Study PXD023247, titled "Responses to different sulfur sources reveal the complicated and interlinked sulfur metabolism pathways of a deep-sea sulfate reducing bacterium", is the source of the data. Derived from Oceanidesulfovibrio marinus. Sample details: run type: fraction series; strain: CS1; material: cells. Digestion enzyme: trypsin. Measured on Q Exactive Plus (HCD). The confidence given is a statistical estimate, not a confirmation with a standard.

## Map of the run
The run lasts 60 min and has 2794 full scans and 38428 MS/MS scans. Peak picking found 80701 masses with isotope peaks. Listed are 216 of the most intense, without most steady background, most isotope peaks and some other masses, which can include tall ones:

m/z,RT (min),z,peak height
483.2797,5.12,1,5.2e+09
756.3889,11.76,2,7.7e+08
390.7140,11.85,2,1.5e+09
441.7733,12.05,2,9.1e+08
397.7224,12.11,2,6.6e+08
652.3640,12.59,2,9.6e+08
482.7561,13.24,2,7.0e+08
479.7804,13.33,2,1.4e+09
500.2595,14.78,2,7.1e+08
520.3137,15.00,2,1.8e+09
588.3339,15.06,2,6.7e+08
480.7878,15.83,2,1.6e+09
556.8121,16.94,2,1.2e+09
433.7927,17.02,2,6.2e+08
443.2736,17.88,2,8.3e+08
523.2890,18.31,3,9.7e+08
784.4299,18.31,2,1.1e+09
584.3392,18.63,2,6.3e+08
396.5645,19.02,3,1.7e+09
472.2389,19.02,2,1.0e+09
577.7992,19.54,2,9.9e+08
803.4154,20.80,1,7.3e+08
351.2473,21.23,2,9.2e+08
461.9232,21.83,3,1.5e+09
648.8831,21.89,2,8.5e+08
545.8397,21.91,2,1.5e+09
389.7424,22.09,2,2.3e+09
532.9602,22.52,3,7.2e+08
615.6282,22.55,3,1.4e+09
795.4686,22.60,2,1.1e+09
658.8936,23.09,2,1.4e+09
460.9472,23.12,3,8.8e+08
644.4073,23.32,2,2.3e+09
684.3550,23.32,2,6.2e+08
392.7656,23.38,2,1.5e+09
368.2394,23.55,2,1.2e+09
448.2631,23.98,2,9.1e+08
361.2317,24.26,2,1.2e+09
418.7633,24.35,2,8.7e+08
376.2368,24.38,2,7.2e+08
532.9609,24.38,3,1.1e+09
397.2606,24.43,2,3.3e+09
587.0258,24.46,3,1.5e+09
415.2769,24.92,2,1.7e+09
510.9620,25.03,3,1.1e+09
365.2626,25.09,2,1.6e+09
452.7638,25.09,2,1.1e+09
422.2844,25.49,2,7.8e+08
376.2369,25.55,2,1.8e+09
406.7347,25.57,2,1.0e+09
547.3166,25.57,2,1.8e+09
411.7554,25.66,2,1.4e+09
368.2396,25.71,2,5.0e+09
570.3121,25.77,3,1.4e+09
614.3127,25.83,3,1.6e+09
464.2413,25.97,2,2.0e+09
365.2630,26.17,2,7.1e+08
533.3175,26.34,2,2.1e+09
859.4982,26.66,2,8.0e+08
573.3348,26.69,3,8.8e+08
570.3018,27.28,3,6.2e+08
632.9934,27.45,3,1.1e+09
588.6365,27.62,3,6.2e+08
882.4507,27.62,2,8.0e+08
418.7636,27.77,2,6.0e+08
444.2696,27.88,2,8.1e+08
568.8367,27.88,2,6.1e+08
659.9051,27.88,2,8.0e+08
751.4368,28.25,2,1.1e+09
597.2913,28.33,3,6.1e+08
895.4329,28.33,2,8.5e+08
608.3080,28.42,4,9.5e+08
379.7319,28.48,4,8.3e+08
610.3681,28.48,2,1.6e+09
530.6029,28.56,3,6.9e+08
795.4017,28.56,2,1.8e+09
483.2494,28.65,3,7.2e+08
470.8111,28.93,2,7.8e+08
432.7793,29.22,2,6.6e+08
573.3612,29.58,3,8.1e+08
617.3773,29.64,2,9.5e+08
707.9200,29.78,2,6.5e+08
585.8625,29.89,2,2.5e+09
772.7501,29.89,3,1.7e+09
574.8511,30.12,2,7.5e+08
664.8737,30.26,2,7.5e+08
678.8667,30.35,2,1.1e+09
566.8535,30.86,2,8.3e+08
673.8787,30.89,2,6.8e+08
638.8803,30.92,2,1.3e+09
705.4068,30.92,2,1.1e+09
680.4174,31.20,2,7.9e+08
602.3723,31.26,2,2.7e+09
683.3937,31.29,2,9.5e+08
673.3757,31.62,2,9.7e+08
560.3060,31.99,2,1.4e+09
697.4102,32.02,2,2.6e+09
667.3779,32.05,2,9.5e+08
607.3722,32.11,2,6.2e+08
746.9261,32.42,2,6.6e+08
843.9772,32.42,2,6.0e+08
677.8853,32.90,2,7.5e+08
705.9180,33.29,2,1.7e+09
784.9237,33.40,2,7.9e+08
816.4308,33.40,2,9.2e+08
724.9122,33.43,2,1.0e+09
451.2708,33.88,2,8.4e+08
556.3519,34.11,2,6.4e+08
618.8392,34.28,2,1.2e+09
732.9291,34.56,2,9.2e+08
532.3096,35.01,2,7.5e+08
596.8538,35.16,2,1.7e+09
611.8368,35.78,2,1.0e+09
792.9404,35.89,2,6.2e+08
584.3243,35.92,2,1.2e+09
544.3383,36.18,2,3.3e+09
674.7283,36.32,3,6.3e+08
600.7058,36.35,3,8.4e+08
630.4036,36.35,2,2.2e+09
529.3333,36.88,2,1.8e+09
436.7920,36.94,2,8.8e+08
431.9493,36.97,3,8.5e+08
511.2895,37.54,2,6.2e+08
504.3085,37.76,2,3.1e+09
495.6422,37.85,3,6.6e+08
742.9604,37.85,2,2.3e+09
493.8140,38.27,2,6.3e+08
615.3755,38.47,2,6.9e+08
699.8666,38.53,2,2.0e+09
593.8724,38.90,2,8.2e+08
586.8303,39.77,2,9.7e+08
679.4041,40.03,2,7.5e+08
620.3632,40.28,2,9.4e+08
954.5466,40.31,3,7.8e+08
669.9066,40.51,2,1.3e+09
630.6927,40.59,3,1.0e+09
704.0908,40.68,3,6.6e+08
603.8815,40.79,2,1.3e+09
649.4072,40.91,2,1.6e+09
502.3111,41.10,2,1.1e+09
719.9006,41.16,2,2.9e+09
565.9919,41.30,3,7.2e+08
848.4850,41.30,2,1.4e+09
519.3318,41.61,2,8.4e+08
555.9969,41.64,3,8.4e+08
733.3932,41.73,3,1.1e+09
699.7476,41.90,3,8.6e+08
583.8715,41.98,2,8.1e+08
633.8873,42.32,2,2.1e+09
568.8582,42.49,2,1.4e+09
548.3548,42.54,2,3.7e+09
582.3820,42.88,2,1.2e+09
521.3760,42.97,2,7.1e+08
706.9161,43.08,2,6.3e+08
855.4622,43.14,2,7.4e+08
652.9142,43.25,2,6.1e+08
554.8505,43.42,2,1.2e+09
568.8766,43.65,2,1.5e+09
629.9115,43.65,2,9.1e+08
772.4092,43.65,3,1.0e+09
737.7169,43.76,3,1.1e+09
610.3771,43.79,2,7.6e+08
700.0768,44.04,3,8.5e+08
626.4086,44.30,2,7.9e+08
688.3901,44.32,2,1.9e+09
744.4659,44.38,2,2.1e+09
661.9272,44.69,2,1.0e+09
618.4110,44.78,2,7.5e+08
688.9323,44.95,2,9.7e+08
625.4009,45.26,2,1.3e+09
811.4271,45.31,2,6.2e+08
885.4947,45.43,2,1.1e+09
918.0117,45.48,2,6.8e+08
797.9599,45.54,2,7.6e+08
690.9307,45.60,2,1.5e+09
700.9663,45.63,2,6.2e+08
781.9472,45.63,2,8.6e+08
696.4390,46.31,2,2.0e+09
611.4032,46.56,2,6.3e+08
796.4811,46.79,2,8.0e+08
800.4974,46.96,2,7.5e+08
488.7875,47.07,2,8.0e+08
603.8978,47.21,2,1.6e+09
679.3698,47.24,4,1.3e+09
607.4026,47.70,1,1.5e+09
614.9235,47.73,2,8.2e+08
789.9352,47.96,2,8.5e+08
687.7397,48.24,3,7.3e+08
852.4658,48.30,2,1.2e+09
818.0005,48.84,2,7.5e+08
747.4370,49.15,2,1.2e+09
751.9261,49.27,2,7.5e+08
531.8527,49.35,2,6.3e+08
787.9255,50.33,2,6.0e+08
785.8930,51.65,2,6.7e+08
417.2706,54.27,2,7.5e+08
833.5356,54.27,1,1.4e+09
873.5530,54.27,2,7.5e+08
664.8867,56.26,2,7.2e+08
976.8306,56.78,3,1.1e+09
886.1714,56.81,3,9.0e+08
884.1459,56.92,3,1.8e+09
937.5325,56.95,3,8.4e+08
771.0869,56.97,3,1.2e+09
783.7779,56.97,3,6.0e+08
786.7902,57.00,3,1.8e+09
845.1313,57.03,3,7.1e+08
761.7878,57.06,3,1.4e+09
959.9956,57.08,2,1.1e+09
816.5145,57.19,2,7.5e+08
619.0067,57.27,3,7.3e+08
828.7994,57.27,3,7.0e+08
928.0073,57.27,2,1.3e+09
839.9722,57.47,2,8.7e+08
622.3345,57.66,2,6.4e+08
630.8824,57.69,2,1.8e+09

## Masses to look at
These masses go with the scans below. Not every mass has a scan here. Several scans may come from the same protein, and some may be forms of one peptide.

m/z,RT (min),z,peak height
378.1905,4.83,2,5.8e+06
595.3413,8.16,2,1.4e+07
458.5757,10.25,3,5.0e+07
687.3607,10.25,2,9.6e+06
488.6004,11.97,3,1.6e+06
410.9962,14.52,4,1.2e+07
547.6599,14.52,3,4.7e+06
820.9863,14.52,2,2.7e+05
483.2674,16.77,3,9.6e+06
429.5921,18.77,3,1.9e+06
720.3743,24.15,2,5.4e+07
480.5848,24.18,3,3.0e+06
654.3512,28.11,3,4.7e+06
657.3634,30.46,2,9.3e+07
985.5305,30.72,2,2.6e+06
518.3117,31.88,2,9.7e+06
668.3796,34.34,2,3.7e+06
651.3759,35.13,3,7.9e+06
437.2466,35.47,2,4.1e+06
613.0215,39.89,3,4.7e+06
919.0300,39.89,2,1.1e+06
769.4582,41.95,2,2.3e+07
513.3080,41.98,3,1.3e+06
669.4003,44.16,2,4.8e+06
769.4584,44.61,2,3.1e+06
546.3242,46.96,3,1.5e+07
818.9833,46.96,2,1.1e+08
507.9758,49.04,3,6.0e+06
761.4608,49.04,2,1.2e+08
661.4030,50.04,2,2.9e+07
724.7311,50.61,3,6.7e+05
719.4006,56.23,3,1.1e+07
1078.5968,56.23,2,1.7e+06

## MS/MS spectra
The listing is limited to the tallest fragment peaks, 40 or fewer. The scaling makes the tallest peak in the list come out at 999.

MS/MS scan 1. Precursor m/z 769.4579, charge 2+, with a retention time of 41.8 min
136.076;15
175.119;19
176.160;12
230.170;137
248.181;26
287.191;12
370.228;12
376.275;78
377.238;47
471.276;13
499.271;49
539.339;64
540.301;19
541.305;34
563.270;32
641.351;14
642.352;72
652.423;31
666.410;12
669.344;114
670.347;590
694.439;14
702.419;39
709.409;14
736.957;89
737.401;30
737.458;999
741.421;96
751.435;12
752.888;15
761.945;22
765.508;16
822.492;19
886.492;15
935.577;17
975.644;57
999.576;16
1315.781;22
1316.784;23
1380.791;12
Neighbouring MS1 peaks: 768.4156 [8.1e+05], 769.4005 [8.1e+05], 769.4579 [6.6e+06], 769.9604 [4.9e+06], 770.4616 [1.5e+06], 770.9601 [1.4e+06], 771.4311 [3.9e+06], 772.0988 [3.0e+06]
Rank 1: (tmt)-GM(ox)EPLLIYK(tmt) (90%)
From: ATP-dependent Clp protease ATP-binding subunit ClpX (clpX, A0A6P1ZF81)
Fragment assignments:
- 376.275: y1+
- 539.339: y2+
- 652.423: y3+
- 765.508: y4+
- 975.644: y6+
- 287.191: b1+
- 563.270: b3+
- 886.492: b6+
- 999.576: b7+
- 370.228: b2-CH4SO+
- 499.271: b3-CH4SO+
- 709.409: b5-CH4SO+
- 822.492: b6-CH4SO+
- 935.577: b7-CH4SO+
- 737.458: prec-CH4SO++
- 136.076: imm(Y)
- 230.170: intact tag

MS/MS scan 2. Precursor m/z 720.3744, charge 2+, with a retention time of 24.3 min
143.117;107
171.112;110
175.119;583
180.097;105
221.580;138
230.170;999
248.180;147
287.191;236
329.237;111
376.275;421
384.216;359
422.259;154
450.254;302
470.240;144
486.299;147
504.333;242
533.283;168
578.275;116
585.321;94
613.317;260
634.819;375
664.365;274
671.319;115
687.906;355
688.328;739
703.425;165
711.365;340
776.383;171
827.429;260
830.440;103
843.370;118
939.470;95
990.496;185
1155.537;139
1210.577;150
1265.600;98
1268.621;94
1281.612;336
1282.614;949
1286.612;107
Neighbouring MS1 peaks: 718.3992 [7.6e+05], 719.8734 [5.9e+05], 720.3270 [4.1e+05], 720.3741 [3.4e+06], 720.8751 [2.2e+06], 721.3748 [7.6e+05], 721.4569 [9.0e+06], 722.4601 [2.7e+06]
Rank 1: (tmt)-GYYYC(cam)GAK(tmt) (99%)
From: Decarboxylating 6-phosphogluconate dehydrogenase (gnd, A0A6P1ZBD4)
Fragment assignments:
- 376.275: y1+
- 504.333: y3+
- 664.365: y4+
- 827.429: y5+
- 990.496: y6+
- 287.191: b1+
- 450.254: b2+
- 613.317: b3+
- 776.383: b4+
- 422.259: a2+
- 585.321: a3+
- 711.365: prec-H2O++
- 230.170: intact tag

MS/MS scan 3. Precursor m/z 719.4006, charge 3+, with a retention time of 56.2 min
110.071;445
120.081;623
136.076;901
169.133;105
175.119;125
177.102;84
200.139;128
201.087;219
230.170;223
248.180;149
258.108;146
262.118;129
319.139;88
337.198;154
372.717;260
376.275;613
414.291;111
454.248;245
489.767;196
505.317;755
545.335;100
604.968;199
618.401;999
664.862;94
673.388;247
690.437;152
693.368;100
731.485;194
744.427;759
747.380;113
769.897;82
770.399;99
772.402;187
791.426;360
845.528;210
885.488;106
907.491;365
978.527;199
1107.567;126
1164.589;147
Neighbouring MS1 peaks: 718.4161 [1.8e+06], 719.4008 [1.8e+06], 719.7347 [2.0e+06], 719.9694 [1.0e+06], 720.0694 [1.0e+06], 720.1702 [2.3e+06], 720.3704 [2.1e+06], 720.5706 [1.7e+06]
Rank 1: (tmt)-AIMQAYAEGFNILEK(tmt) (99%)
From: Decarboxylating 6-phosphogluconate dehydrogenase (gnd, A0A6P1ZBD4)
Fragment assignments:
- 376.275: y1+
- 505.317: y2+
- 618.401: y3+
- 731.485: y4+
- 845.528: y5+
- 414.291: b2+
- 545.335: b3+
- 673.388: b4+
- 744.427: b5+
- 907.491: b6+
- 978.527: b7+
- 1107.567: b8+
- 1164.589: b9+
- 201.087: internal-AE
- 258.108: internal-AEG
- 262.118: internal-FN
- 319.139: internal-GFN
- 120.081: imm(F)
- 136.076: imm(Y)
- 230.170: intact tag

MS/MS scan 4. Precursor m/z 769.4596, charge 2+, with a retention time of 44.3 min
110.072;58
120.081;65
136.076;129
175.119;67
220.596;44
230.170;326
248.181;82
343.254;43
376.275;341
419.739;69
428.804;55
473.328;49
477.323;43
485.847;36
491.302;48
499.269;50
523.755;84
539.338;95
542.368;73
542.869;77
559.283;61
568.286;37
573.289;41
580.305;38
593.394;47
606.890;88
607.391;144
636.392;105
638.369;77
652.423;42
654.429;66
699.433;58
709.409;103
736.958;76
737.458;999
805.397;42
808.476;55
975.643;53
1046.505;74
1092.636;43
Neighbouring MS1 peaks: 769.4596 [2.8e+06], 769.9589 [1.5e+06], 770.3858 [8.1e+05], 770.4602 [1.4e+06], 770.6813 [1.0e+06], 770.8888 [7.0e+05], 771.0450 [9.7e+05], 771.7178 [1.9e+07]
Same precursor as scan 1, but 2 min later. Recurring here: scan 1's y1+, y2+, y3+ and y6+.
Rank 1: (tmt)-GM(ox)EPLLIYK(tmt) (99%)
From: ATP-dependent Clp protease ATP-binding subunit ClpX (clpX, A0A6P1ZF81)
Fragment assignments:
- 376.275: y1+
- 539.338: y2+
- 652.423: y3+
- 975.643: y6+
- 499.269: b3-CH4SO+
- 709.409: b5-CH4SO+
- 737.458: prec-CH4SO++
- 136.076: imm(Y)
- 230.170: intact tag

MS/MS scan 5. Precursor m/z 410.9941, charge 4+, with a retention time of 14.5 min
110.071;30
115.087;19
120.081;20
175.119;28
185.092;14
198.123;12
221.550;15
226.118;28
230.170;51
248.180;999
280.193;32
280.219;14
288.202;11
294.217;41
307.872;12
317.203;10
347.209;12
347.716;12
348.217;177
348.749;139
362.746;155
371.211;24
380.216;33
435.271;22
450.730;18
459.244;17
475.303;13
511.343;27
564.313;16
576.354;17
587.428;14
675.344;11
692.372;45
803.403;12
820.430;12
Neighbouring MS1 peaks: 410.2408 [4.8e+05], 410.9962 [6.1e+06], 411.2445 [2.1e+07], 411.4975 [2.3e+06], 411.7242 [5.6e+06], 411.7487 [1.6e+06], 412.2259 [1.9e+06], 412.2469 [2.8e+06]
Rank 1: (tmt)-K(tmt)HPQQEFIR (90%)
From: ATP-dependent Clp protease ATP-binding subunit ClpX (clpX, A0A6P1ZF81)
Fragment assignments:
- 175.119: y1+
- 288.202: y2+
- 435.271: y3+
- 564.313: y4+
- 692.372: y5+
- 820.430: y6+
- 459.244: y7++
- 587.428: b1+
- 294.217: b1++
- 362.746: b2++
- 475.303: b4++
- 317.203: b4+++
- 675.344: y5-NH3+
- 803.403: y6-NH3+
- 450.730: y7-NH3++
- 110.071: imm(H)
- 120.081: imm(F)
- 230.170: intact tag

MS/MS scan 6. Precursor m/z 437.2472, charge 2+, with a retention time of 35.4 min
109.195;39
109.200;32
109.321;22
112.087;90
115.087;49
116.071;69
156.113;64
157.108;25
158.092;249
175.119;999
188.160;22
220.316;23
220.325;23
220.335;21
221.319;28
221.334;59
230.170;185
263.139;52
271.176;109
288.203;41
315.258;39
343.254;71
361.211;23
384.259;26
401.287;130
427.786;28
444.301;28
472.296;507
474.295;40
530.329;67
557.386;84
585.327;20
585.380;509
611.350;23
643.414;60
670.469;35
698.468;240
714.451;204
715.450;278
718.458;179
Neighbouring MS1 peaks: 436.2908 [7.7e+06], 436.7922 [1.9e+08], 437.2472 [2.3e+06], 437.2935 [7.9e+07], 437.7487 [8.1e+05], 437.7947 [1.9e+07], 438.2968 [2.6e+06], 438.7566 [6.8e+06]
Rank 1: (ac)-MGLEIIR (90%)
From: DNA 3'-5' helicase II (DQK91_21445, A0A6P1ZBW9)
Fragment assignments:
- 175.119: y1+
- 288.203: y2+
- 401.287: y3+
- 530.329: y4+
- 643.414: y5+
- 157.108: y1-H2O+
- 158.092: y1-NH3+
- 271.176: y2-NH3+
- 384.259: y3-NH3+
- 112.087: imm(R-NH3)

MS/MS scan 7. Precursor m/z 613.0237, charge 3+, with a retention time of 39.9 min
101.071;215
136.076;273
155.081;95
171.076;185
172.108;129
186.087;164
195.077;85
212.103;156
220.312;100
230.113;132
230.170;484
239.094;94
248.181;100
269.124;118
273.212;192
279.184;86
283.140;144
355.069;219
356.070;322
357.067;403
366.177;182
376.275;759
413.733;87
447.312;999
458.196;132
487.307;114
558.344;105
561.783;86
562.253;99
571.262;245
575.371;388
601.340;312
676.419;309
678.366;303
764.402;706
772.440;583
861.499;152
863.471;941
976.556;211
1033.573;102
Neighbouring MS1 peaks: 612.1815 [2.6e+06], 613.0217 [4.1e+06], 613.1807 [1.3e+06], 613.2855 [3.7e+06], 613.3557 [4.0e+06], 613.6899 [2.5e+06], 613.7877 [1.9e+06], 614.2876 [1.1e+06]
Rank 1: (tmt)-LEEYVIGQTQAK(tmt) (99%)
From: ATP-dependent Clp protease ATP-binding subunit ClpX (clpX, A0A6P1ZF81)
Fragment assignments:
- 376.275: y1+
- 447.312: y2+
- 575.371: y3+
- 676.419: y4+
- 861.499: y6+
- 601.340: b3+
- 764.402: b4+
- 863.471: b5+
- 976.556: b6+
- 1033.573: b7+
- 558.344: y3-NH3+
- 186.087: internal-GQ
- 212.103: internal-QT-H2O
- 230.113: internal-QT
- 101.071: imm(Q)
- 136.076: imm(Y)
- 230.170: intact tag

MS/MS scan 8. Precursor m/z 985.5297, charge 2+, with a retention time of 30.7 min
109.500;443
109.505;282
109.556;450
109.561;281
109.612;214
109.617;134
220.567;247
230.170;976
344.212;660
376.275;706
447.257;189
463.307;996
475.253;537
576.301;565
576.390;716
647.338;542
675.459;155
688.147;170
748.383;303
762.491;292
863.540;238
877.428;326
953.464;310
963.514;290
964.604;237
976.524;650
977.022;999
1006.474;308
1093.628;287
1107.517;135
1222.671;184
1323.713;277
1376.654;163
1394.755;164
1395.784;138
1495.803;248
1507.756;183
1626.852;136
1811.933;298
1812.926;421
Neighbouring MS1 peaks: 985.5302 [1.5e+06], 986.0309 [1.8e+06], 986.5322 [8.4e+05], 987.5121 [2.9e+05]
Rank 1: (tmt)-NMTATEETTSVISK(tmt) (99%)
From: Chemotaxis protein (DQK91_20295, A0A6P1ZBX9)
Fragment assignments:
- 376.275: y1+
- 463.307: y2+
- 576.390: y3+
- 675.459: y4+
- 762.491: y5+
- 863.540: y6+
- 1093.628: y8+
- 1222.671: y9+
- 1323.713: y10+
- 1394.755: y11+
- 1495.803: y12+
- 1626.852: y13+
- 344.212: b1+
- 475.253: b2+
- 576.301: b3+
- 647.338: b4+
- 748.383: b5+
- 877.428: b6+
- 1006.474: b7+
- 1107.517: b8+
- 1507.756: b12+
- 1376.654: b11-H2O+
- 447.257: a2+
- 976.524: prec-H2O++
- 977.022: prec-NH3++
- 230.170: intact tag

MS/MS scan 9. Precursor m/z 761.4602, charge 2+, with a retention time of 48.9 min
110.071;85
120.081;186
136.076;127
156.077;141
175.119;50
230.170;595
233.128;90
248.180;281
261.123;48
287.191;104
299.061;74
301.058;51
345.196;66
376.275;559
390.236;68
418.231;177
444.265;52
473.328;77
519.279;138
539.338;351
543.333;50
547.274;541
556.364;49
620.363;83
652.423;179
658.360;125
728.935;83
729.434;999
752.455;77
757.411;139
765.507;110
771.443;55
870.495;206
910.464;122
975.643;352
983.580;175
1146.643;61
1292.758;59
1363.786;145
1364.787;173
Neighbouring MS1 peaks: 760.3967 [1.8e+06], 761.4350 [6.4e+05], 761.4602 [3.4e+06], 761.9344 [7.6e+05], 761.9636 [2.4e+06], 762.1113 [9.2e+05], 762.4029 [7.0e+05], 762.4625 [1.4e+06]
Relative to scan 1, the neutral mass is about 16.00 Da lighter. Recurring here: scan 1's b1+, y1+, y2+, y3+, y4+ and y6+. Moved by the same mass: that scan's b3+ to 547.274, b6+ to 870.495, b7+ to 983.580.
Rank 1: (tmt)-GMEPLLIYK(tmt) (99%)
From: ATP-dependent Clp protease ATP-binding subunit ClpX (clpX, A0A6P1ZF81)
Fragment assignments:
- 376.275: y1+
- 539.338: y2+
- 652.423: y3+
- 765.507: y4+
- 975.643: y6+
- 287.191: b1+
- 418.231: b2+
- 547.274: b3+
- 757.411: b5+
- 870.495: b6+
- 983.580: b7+
- 1146.643: b8+
- 390.236: a2+
- 519.279: a3+
- 752.455: prec-H2O++
- 136.076: imm(Y)
- 230.170: intact tag

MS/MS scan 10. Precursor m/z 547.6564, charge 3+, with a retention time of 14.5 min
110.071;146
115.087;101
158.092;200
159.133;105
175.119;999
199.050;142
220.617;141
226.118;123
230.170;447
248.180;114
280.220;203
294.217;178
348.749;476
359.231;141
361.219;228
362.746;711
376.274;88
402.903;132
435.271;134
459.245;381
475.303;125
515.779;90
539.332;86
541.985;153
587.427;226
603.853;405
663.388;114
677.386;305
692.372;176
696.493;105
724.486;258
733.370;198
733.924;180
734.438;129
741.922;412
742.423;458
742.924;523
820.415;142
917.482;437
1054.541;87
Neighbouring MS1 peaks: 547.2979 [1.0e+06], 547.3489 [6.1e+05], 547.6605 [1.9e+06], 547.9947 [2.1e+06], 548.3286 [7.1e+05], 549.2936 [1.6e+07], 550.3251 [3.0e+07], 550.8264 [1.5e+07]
The same neutral mass as scan 5, in a different charge state and at about the same time. Shared peaks include that scan's b1+, b1++, b2++, b4++, y1+, y3+, y5+ and y7++.
Rank 1: (tmt)-K(tmt)HPQQEFIR (90%)
From: ATP-dependent Clp protease ATP-binding subunit ClpX (clpX, A0A6P1ZF81)
Fragment assignments:
- 175.119: y1+
- 435.271: y3+
- 692.372: y5+
- 917.482: y7+
- 459.245: y7++
- 1054.541: y8+
- 587.427: b1+
- 294.217: b1++
- 724.486: b2+
- 362.746: b2++
- 475.303: b4++
- 539.332: b5++
- 603.853: b6++
- 677.386: b7++
- 733.924: b8++
- 158.092: y1-NH3+
- 696.493: a2+
- 541.985: prec-NH3+++
- 226.118: internal-PQ
- 110.071: imm(H)
- 230.170: intact tag

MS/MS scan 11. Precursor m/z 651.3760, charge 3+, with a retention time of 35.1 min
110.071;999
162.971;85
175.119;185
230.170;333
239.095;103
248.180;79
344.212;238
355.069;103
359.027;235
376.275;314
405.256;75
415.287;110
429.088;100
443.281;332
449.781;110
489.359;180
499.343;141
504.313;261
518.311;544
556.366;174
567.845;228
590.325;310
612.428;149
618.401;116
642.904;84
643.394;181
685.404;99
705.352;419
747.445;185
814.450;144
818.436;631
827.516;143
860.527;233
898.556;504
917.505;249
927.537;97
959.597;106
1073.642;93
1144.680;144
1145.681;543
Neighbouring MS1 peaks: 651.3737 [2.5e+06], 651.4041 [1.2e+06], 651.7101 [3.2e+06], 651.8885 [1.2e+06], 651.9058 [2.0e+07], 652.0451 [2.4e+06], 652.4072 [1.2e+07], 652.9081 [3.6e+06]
Rank 1: (tmt)-GLVLTNAHVIN(deam)GATSVR (98%)
From: PDZ domain-containing protein (DQK91_19630, A0A6P1ZAZ1)
Fragment assignments:
- 175.119: y1+
- 590.325: y6+
- 705.352: y7+
- 818.436: y8+
- 917.505: y9+
- 499.343: b3+
- 612.428: b4+
- 827.516: b6+
- 898.556: b7+
- 518.311: b8++
- 567.845: b9++
- 110.071: imm(H)
- 230.170: intact tag

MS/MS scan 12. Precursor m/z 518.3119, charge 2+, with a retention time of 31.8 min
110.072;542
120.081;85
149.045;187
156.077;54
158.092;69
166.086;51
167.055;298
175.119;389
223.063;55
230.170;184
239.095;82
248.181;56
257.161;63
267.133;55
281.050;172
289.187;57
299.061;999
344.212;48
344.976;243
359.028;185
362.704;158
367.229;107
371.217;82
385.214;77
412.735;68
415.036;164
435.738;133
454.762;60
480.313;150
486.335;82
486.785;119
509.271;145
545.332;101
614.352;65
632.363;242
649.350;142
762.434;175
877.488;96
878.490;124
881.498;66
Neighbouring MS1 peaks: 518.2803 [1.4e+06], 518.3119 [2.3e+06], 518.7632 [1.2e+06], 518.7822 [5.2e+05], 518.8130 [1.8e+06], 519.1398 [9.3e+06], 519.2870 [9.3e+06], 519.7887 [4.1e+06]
Rank 1: (tmt)-NFSALVR (99%)
From: Adenylate/guanylate cyclase domain-containing protein (E8L03_14845, A0ABX6NHQ9)
Fragment assignments:
- 175.119: y1+
- 344.212: b1+
- 649.350: b4+
- 762.434: b5+
- 158.092: y1-NH3+
- 257.161: y2-NH3+
- 120.081: imm(F)
- 230.170: intact tag

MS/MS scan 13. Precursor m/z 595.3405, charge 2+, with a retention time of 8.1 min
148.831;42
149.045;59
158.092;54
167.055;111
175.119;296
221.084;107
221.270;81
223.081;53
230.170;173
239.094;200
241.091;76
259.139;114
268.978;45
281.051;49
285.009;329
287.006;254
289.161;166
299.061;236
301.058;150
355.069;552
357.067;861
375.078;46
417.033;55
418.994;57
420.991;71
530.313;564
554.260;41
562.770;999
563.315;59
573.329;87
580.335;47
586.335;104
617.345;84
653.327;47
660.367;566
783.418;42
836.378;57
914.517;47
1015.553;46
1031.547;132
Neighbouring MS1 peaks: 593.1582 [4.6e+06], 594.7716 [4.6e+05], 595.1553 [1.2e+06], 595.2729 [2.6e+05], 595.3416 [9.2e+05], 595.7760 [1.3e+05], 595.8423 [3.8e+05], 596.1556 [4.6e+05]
Rank 1: (tmt)-KGDSPSITR (40%); or K(tmt)GDSPSITR (15%); or other (45%)
From: ATP-dependent Clp protease ATP-binding subunit ClpX (clpX, A0A6P1ZF81), if the peptide is right
Fragment assignments, taking the likeliest candidate:
- 175.119: y1+
- 573.329: y5+
- 660.367: y6+
- 530.313: b3+
- 617.345: b4+
- 914.517: b7+
- 1015.553: b8+
- 158.092: y1-NH3+
- 259.139: y2-NH3+
- 783.418: b6-H2O+
- 586.335: prec-H2O++
- 230.170: intact tag

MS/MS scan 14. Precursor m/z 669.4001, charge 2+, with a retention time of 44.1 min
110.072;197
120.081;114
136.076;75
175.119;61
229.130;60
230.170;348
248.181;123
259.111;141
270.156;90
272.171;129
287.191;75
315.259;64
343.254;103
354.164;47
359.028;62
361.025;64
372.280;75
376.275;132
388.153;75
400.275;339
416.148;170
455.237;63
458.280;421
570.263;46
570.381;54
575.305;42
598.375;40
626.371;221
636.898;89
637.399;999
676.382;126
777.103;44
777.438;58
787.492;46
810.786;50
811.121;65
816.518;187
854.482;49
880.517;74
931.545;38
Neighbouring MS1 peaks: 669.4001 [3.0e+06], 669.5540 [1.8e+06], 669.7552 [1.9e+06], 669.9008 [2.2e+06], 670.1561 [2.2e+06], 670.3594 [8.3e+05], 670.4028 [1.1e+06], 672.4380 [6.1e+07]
Rank 1: (tmt)-IDPLFM(ox)K(tmt) (90%)
From: Cupin domain-containing protein (E8L03_07240, A0ABX6NDQ4)
Fragment assignments:
- 376.275: y1+
- 880.517: y5+
- 343.254: b1+
- 458.280: b2+
- 816.518: y5-CH4SO+
- 931.545: y6-CH4SO+
- 315.259: a1+
- 637.399: prec-CH4SO++
- 120.081: imm(F)
- 230.170: intact tag

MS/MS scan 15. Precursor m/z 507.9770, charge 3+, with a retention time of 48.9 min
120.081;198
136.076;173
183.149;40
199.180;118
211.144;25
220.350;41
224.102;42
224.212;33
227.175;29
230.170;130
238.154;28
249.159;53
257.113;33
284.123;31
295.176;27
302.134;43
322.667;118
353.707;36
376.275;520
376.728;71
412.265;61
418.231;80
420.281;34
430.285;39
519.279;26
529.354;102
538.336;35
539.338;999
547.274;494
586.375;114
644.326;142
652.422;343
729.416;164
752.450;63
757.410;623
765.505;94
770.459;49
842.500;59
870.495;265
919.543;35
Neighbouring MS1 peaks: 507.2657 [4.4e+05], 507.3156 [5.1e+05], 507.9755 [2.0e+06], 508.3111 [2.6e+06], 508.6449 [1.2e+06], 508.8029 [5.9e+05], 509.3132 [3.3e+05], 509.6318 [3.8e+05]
The same neutral mass as scan 9, in a different charge state and at about the same time. Shared peaks include scan 9's b2+, b3+, b5+, b6+, y1+, y2+, y3+ and y4+.
Rank 1: (tmt)-GMEPLLIYK(tmt) (99%)
From: ATP-dependent Clp protease ATP-binding subunit ClpX (clpX, A0A6P1ZF81)
Fragment assignments:
- 376.275: y1+
- 539.338: y2+
- 652.422: y3+
- 765.505: y4+
- 418.231: b2+
- 547.274: b3+
- 644.326: b4+
- 757.410: b5+
- 870.495: b6+
- 519.279: a3+
- 729.416: a5+
- 842.500: a6+
- 183.149: internal-PL-CO
- 199.180: internal-LL-CO
- 211.144: internal-PL
- 227.175: internal-LL
- 136.076: imm(Y)
- 230.170: intact tag

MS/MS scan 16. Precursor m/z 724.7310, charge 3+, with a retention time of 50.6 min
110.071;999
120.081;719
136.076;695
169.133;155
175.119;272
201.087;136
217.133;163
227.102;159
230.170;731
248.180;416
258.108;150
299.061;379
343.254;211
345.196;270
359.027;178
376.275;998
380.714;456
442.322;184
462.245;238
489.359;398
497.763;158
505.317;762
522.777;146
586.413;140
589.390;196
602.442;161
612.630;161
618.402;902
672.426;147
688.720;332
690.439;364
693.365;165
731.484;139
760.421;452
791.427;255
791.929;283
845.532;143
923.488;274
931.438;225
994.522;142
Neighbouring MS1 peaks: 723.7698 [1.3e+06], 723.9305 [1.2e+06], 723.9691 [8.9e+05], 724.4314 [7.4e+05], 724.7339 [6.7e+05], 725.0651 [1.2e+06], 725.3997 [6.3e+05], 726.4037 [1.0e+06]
Against scan 3, the neutral mass is about 15.99 Da heavier. Recurring here: scan 3's y1+, y2+, y3+, y4+ and y5+. Shifted by that mass: scan 3's b5+ to 760.421, b6+ to 923.488, b7+ to 994.522.
Rank 1: (tmt)-AIM(ox)QAYAEGFNILEK(tmt) (98%)
From: Decarboxylating 6-phosphogluconate dehydrogenase (gnd, A0A6P1ZBD4)
Fragment assignments:
- 376.275: y1+
- 505.317: y2+
- 618.402: y3+
- 731.484: y4+
- 845.532: y5+
- 760.421: b5+
- 923.488: b6+
- 994.522: b7+
- 258.108: internal-AEG
- 120.081: imm(F)
- 136.076: imm(Y)
- 230.170: intact tag

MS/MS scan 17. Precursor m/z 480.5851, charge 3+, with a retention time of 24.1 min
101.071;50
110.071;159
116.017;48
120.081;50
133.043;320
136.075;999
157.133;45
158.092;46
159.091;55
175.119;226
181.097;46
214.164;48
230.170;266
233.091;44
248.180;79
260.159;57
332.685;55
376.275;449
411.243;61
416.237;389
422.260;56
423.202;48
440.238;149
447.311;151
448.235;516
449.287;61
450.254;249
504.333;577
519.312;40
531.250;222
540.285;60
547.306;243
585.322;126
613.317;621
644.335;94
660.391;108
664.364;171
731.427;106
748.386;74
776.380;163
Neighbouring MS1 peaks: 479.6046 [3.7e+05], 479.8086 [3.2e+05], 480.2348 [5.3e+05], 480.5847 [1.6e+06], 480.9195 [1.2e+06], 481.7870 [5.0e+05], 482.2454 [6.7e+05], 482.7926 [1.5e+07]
The same neutral mass as scan 2, at another charge and at about the same time. Recurring here: scan 2's b2+, b3+, b4+, y1+, y3+ and y4+.
Rank 1: (tmt)-GYYYC(cam)GAK(tmt) (99%)
From: Decarboxylating 6-phosphogluconate dehydrogenase (gnd, A0A6P1ZBD4)
Fragment assignments:
- 376.275: y1+
- 447.311: y2+
- 504.333: y3+
- 664.364: y4+
- 332.685: y4++
- 450.254: b2+
- 613.317: b3+
- 776.380: b4+
- 422.260: a2+
- 585.322: a3+
- 748.386: a4+
- 133.043: imm(C(cam))
- 136.075: imm(Y)
- 230.170: intact tag

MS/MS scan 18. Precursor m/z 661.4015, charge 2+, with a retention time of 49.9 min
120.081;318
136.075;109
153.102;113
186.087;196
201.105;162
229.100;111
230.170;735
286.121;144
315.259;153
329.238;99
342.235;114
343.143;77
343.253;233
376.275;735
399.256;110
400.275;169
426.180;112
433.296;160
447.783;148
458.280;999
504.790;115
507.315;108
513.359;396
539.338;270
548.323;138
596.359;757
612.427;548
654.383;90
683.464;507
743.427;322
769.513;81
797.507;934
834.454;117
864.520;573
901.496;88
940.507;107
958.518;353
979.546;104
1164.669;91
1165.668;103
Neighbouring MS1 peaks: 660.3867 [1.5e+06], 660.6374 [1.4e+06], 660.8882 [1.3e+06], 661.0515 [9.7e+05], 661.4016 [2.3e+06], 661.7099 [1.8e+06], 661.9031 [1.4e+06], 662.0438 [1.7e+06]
Compared with scan 14, the neutral mass is about 16.00 Da lighter. Shared peaks include scan 14's b1+, b2+ and y1+. Moved by the same mass: that scan's y5+ to 864.520.
Rank 1: (tmt)-IDPLFMK(tmt) (99%)
From: Cupin domain-containing protein (E8L03_07240, A0ABX6NDQ4)
Fragment assignments:
- 376.275: y1+
- 507.315: y2+
- 654.383: y3+
- 864.520: y5+
- 979.546: y6+
- 343.253: b1+
- 458.280: b2+
- 315.259: a1+
- 120.081: imm(F)
- 230.170: intact tag
Looks chimeric with: (tmt)-VALVANPMGGTFGYK(tmt), charge 3, m/z 661.71; its peaks: b2+ 400.275, b3+ 513.359, y2+ 539.338, y3+ 596.359, b4+ 612.427, b5+ 683.464, y4+ 743.427, b6+ 797.507, y6+ 901.496, y7+ 958.518

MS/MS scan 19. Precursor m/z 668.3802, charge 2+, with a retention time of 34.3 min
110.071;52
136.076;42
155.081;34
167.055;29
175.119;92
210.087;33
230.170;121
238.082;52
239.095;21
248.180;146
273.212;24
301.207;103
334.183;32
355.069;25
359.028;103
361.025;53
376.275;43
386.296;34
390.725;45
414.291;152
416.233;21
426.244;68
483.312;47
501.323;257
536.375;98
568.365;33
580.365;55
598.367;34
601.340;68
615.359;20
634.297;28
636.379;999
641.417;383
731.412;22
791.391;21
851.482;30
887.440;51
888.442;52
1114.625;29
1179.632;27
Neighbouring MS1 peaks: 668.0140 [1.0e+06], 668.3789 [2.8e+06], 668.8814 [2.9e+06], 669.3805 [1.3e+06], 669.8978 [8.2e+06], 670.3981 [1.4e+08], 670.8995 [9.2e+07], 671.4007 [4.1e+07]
Rank 1: (tmt)-GETLTLGM(ox)LR (75%); or other (25%)
From: PDZ domain-containing protein (DQK91_19630, A0A6P1ZAZ1), if the peptide is right
Fragment assignments:
- 175.119: y1+
- 416.233: b2+
- 731.412: b5+
- 636.379: prec-CH4SO++
- 230.170: intact tag

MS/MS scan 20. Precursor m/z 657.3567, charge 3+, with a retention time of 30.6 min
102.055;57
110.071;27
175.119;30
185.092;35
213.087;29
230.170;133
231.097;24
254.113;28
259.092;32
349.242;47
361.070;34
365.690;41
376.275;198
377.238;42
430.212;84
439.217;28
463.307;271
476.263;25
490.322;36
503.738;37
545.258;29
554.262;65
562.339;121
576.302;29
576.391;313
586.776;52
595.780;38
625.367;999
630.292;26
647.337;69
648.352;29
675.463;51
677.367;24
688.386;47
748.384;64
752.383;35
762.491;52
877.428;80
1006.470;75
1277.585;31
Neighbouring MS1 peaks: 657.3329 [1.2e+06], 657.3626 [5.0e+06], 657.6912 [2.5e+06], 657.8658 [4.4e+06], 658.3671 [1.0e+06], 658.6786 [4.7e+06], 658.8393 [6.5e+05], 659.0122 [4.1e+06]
Same neutral mass as scan 8, in a different charge state and at about the same time. Recurring here: scan 8's b5+, b6+, b7+, y1+, y2+, y3+, y4+ and y5+.
Rank 1: (tmt)-NMTATEETTSVISK(tmt) (99%)
From: Chemotaxis protein (DQK91_20295, A0A6P1ZBX9)
Fragment assignments:
- 376.275: y1+
- 463.307: y2+
- 576.391: y3+
- 675.463: y4+
- 762.491: y5+
- 576.302: b3+
- 647.337: b4+
- 748.384: b5+
- 877.428: b6+
- 1006.470: b7+
- 1277.585: b10-H2O+
- 102.055: imm(E)
- 230.170: intact tag

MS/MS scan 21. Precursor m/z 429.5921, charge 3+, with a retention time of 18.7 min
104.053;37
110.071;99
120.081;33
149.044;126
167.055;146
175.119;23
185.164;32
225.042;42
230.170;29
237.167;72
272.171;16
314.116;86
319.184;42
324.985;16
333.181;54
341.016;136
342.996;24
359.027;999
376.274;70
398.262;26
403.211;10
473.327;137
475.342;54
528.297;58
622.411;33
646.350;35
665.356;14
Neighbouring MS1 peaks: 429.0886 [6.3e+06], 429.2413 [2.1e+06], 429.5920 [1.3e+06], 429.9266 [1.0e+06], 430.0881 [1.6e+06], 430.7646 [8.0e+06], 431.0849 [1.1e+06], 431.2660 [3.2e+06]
Rank 1: (tmt)-PGSGHFVK(tmt) (80%); or other (20%)
From: Decarboxylating 6-phosphogluconate dehydrogenase (gnd, A0A6P1ZBD4), if the peptide is right
Fragment assignments:
- 376.274: y1+
- 475.342: y2+
- 622.411: y3+
- 528.297: b4+
- 665.356: b5+
- 333.181: b5++
- 110.071: imm(H)
- 120.081: imm(F)
- 230.170: intact tag

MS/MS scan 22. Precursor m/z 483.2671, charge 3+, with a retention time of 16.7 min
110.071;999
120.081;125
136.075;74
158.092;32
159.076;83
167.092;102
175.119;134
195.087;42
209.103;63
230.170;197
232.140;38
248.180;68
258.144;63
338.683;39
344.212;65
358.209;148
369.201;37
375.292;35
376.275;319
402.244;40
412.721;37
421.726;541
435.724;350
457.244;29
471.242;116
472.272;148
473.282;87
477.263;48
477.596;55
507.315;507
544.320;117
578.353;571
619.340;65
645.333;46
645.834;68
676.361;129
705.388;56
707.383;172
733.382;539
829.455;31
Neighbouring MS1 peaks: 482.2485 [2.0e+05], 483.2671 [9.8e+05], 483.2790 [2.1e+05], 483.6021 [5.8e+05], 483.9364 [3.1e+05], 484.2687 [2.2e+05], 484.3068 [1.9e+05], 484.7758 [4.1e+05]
Rank 1: (tmt)-NQFGGHAMK(tmt) (99%)
From: Decarboxylating 6-phosphogluconate dehydrogenase (gnd, A0A6P1ZBD4)
Fragment assignments:
- 376.275: y1+
- 507.315: y2+
- 578.353: y3+
- 358.209: y4++
- 829.455: y6+
- 344.212: b1+
- 472.272: b2+
- 619.340: b3+
- 676.361: b4+
- 733.382: b5+
- 435.724: b6++
- 471.242: b7++
- 705.388: a5+
- 477.263: prec-H2O+++
- 477.596: prec-NH3+++
- 167.092: internal-GH-CO
- 195.087: internal-GH
- 209.103: internal-HA
- 110.071: imm(H)
- 120.081: imm(F)
- 230.170: intact tag

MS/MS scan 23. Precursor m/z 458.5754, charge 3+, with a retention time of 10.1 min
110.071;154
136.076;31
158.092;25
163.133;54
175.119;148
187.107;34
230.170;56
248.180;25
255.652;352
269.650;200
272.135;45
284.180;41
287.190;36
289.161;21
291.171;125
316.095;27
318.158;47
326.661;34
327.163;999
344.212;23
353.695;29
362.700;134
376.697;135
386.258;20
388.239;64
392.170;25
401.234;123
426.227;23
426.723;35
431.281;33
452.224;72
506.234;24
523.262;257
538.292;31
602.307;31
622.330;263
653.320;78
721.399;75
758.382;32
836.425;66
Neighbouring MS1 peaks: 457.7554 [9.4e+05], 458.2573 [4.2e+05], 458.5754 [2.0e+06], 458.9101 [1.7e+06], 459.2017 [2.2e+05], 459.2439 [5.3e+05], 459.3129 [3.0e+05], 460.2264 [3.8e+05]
Rank 1: (tmt)-NGHDVVAYNR (99%)
From: Decarboxylating 6-phosphogluconate dehydrogenase (gnd, A0A6P1ZBD4)
Fragment assignments:
- 175.119: y1+
- 289.161: y2+
- 452.224: y3+
- 523.262: y4+
- 622.330: y5+
- 721.399: y6+
- 836.425: y7+
- 344.212: b1+
- 401.234: b2+
- 538.292: b3+
- 269.650: b3++
- 653.320: b4+
- 327.163: b4++
- 376.697: b5++
- 426.227: b6++
- 158.092: y1-NH3+
- 272.135: y2-NH3+
- 506.234: y4-NH3+
- 318.158: b4-H2O++
- 110.071: imm(H)
- 136.076: imm(Y)
- 230.170: intact tag

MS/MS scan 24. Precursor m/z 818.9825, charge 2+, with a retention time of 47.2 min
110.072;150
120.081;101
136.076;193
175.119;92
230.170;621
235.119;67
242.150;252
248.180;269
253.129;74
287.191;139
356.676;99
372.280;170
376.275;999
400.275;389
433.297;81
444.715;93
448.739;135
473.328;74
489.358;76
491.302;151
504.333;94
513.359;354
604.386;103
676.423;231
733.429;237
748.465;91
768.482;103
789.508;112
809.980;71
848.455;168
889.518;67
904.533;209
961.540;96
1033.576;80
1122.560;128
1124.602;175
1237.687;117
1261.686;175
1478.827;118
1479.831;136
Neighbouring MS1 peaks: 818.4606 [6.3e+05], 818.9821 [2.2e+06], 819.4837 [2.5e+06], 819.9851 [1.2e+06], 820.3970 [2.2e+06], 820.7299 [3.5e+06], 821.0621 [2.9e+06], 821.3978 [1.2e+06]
Rank 1: (tmt)-GIIYIDEIDK(tmt) (99%)
From: ATP-dependent Clp protease ATP-binding subunit ClpX (clpX, A0A6P1ZF81)
Fragment assignments:
- 376.275: y1+
- 491.302: y2+
- 604.386: y3+
- 733.429: y4+
- 848.455: y5+
- 961.540: y6+
- 1124.602: y7+
- 1237.687: y8+
- 287.191: b1+
- 400.275: b2+
- 513.359: b3+
- 676.423: b4+
- 789.508: b5+
- 904.533: b6+
- 1033.576: b7+
- 1261.686: b9+
- 372.280: a2+
- 809.980: prec-H2O++
- 136.076: imm(Y)
- 230.170: intact tag

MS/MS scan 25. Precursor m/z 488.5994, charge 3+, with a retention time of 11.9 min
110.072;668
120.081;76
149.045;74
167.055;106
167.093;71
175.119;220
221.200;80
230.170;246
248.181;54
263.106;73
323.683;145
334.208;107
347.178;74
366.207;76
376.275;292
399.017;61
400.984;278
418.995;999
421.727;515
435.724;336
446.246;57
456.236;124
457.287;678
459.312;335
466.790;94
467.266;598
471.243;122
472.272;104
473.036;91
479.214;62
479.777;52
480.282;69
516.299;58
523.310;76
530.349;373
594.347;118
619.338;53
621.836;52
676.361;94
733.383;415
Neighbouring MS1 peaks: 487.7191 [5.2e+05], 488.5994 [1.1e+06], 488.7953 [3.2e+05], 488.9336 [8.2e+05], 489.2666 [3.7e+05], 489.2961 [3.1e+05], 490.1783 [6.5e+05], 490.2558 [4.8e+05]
Relative to scan 22, this peptide measures about 16.00 Da heavier. Shared peaks include that scan's b2+, b3+, b4+, b5+, b6++, b7++ and y1+. Shifted by that mass, divided by the ion's charge: scan 22's y2+ to 523.310, y3+ to 594.347, y4++ to 366.207.
Rank 1: (tmt)-NQFGGHAM(ox)K(tmt) (99%)
From: Decarboxylating 6-phosphogluconate dehydrogenase (gnd, A0A6P1ZBD4)
Fragment assignments:
- 376.275: y1+
- 523.310: y2+
- 594.347: y3+
- 366.207: y4++
- 472.272: b2+
- 619.338: b3+
- 676.361: b4+
- 733.383: b5+
- 435.724: b6++
- 471.243: b7++
- 459.312: y2-CH4SO+
- 530.349: y3-CH4SO+
- 334.208: y4-CH4SO++
- 467.266: prec-CH4SO+++
- 110.072: imm(H)
- 120.081: imm(F)
- 230.170: intact tag

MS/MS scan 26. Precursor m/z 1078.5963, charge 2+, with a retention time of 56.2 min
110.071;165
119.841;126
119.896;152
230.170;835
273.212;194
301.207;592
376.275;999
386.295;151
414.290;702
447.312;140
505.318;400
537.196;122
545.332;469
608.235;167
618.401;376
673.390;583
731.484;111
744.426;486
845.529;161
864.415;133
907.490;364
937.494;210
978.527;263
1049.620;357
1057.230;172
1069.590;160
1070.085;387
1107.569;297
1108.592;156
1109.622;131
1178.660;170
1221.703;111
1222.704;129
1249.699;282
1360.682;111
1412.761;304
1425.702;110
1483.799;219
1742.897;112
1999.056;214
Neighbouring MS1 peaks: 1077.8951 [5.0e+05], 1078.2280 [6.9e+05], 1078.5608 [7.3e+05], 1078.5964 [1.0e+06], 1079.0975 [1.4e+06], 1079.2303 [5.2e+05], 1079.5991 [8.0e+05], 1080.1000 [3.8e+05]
The same neutral mass as scan 3, in a different charge state and at about the same time. Recurring here: that scan's b6+, b7+, b8+, y1+, y2+, y3+, y4+ and y5+.
Rank 1: (tmt)-AIMQAYAEGFNILEK(tmt) (99%)
From: Decarboxylating 6-phosphogluconate dehydrogenase (gnd, A0A6P1ZBD4)
Fragment assignments:
- 376.275: y1+
- 505.318: y2+
- 618.401: y3+
- 731.484: y4+
- 845.529: y5+
- 1049.620: y7+
- 1178.660: y8+
- 1249.699: y9+
- 1412.761: y10+
- 1483.799: y11+
- 1742.897: y13+
- 301.207: b1+
- 414.290: b2+
- 545.332: b3+
- 673.390: b4+
- 744.426: b5+
- 907.490: b6+
- 978.527: b7+
- 1107.569: b8+
- 1425.702: b11+
- 273.212: a1+
- 386.295: a2+
- 1069.590: prec-H2O++
- 1070.085: prec-NH3++
- 230.170: intact tag

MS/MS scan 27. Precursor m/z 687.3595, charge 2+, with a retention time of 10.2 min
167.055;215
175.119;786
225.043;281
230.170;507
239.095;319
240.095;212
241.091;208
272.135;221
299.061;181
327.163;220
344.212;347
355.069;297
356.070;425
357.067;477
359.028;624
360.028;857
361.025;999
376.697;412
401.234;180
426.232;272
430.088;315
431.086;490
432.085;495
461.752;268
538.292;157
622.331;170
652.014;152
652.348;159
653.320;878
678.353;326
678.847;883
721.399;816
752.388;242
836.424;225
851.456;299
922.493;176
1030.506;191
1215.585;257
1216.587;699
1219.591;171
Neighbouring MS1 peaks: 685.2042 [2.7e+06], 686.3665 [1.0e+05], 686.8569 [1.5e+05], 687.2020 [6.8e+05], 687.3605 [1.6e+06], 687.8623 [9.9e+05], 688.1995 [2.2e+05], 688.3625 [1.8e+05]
Same neutral mass as scan 23, at another charge and at about the same time. Shared peaks include scan 23's b3+, b4+, b5++, b6++, y1+, y5+, y6+ and y7+.
Rank 1: (tmt)-NGHDVVAYNR (99%)
From: Decarboxylating 6-phosphogluconate dehydrogenase (gnd, A0A6P1ZBD4)
Fragment assignments:
- 175.119: y1+
- 622.331: y5+
- 721.399: y6+
- 836.424: y7+
- 1030.506: y9+
- 344.212: b1+
- 401.234: b2+
- 538.292: b3+
- 653.320: b4+
- 752.388: b5+
- 376.697: b5++
- 851.456: b6+
- 426.232: b6++
- 922.493: b7+
- 461.752: b7++
- 272.135: y2-NH3+
- 678.353: prec-H2O++
- 678.847: prec-NH3++
- 230.170: intact tag

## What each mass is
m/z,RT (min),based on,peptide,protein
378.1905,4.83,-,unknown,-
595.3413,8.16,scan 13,(tmt)-KGDSPSITR (only a guess),"clpX, if the peptide is right"
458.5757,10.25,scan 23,(tmt)-NGHDVVAYNR,gnd
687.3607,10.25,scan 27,(tmt)-NGHDVVAYNR,gnd
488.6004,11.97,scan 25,(tmt)-NQFGGHAM(ox)K(tmt),gnd
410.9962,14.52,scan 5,(tmt)-K(tmt)HPQQEFIR,clpX
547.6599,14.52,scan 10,(tmt)-K(tmt)HPQQEFIR,clpX
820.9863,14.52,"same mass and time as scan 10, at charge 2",(tmt)-K(tmt)HPQQEFIR,clpX
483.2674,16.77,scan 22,(tmt)-NQFGGHAMK(tmt),gnd
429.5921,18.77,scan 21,(tmt)-PGSGHFVK(tmt) (uncertain),"gnd, if the peptide is right"
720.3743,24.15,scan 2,(tmt)-GYYYC(cam)GAK(tmt),gnd
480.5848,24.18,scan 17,(tmt)-GYYYC(cam)GAK(tmt),gnd
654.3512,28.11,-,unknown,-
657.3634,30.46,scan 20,(tmt)-NMTATEETTSVISK(tmt),Chemotaxis protein (A0A6P1ZBX9)
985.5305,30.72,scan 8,(tmt)-NMTATEETTSVISK(tmt),Chemotaxis protein (A0A6P1ZBX9)
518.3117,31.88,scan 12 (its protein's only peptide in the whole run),(tmt)-NFSALVR,Adenylate/guanylate cyclase domain-containing protein (A0ABX6NHQ9) (rests on one peptide)
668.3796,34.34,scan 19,(tmt)-GETLTLGM(ox)LR (uncertain),"PDZ domain-containing protein (A0A6P1ZAZ1), if the peptide is right"
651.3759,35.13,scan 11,(tmt)-GLVLTNAHVIN(deam)GATSVR,PDZ domain-containing protein (A0A6P1ZAZ1)
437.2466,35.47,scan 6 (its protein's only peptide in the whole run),(ac)-MGLEIIR,DNA 3'-5' helicase II (A0A6P1ZBW9) (rests on one peptide)
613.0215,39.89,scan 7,(tmt)-LEEYVIGQTQAK(tmt),clpX
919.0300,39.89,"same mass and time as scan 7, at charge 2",(tmt)-LEEYVIGQTQAK(tmt),clpX
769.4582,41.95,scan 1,(tmt)-GM(ox)EPLLIYK(tmt),clpX
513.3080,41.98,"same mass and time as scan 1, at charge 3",(tmt)-GM(ox)EPLLIYK(tmt),clpX
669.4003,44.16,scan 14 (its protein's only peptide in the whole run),(tmt)-IDPLFM(ox)K(tmt),Cupin domain-containing protein (A0ABX6NDQ4) (rests on one peptide)
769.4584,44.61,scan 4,(tmt)-GM(ox)EPLLIYK(tmt),clpX
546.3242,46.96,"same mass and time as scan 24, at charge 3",(tmt)-GIIYIDEIDK(tmt),clpX
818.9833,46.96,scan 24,(tmt)-GIIYIDEIDK(tmt),clpX
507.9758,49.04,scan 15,(tmt)-GMEPLLIYK(tmt),clpX
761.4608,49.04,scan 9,(tmt)-GMEPLLIYK(tmt),clpX
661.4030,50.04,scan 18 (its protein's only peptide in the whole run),(tmt)-IDPLFMK(tmt),Cupin domain-containing protein (A0ABX6NDQ4) (rests on one peptide)
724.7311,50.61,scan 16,(tmt)-AIM(ox)QAYAEGFNILEK(tmt),gnd
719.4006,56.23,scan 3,(tmt)-AIMQAYAEGFNILEK(tmt),gnd
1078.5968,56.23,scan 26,(tmt)-AIMQAYAEGFNILEK(tmt),gnd

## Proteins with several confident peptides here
- Scans 1, 4, 5, 7, 9, 10, 15 and 24: 4 peptides of ATP-dependent Clp protease ATP-binding subunit ClpX (clpX, A0A6P1ZF81). These scans cover residues 70-81, 177-186, 227-235 and 402-410 of its 421 residues. Scan 13 may belong here too.
- Scans 2, 3, 16, 17, 22, 23, 25, 26 and 27: 4 peptides of Decarboxylating 6-phosphogluconate dehydrogenase (gnd, A0A6P1ZBD4). These scans cover residues 22-31, 158-165, 182-196 and 292-300 of its 303 residues. Scan 21 may belong here too.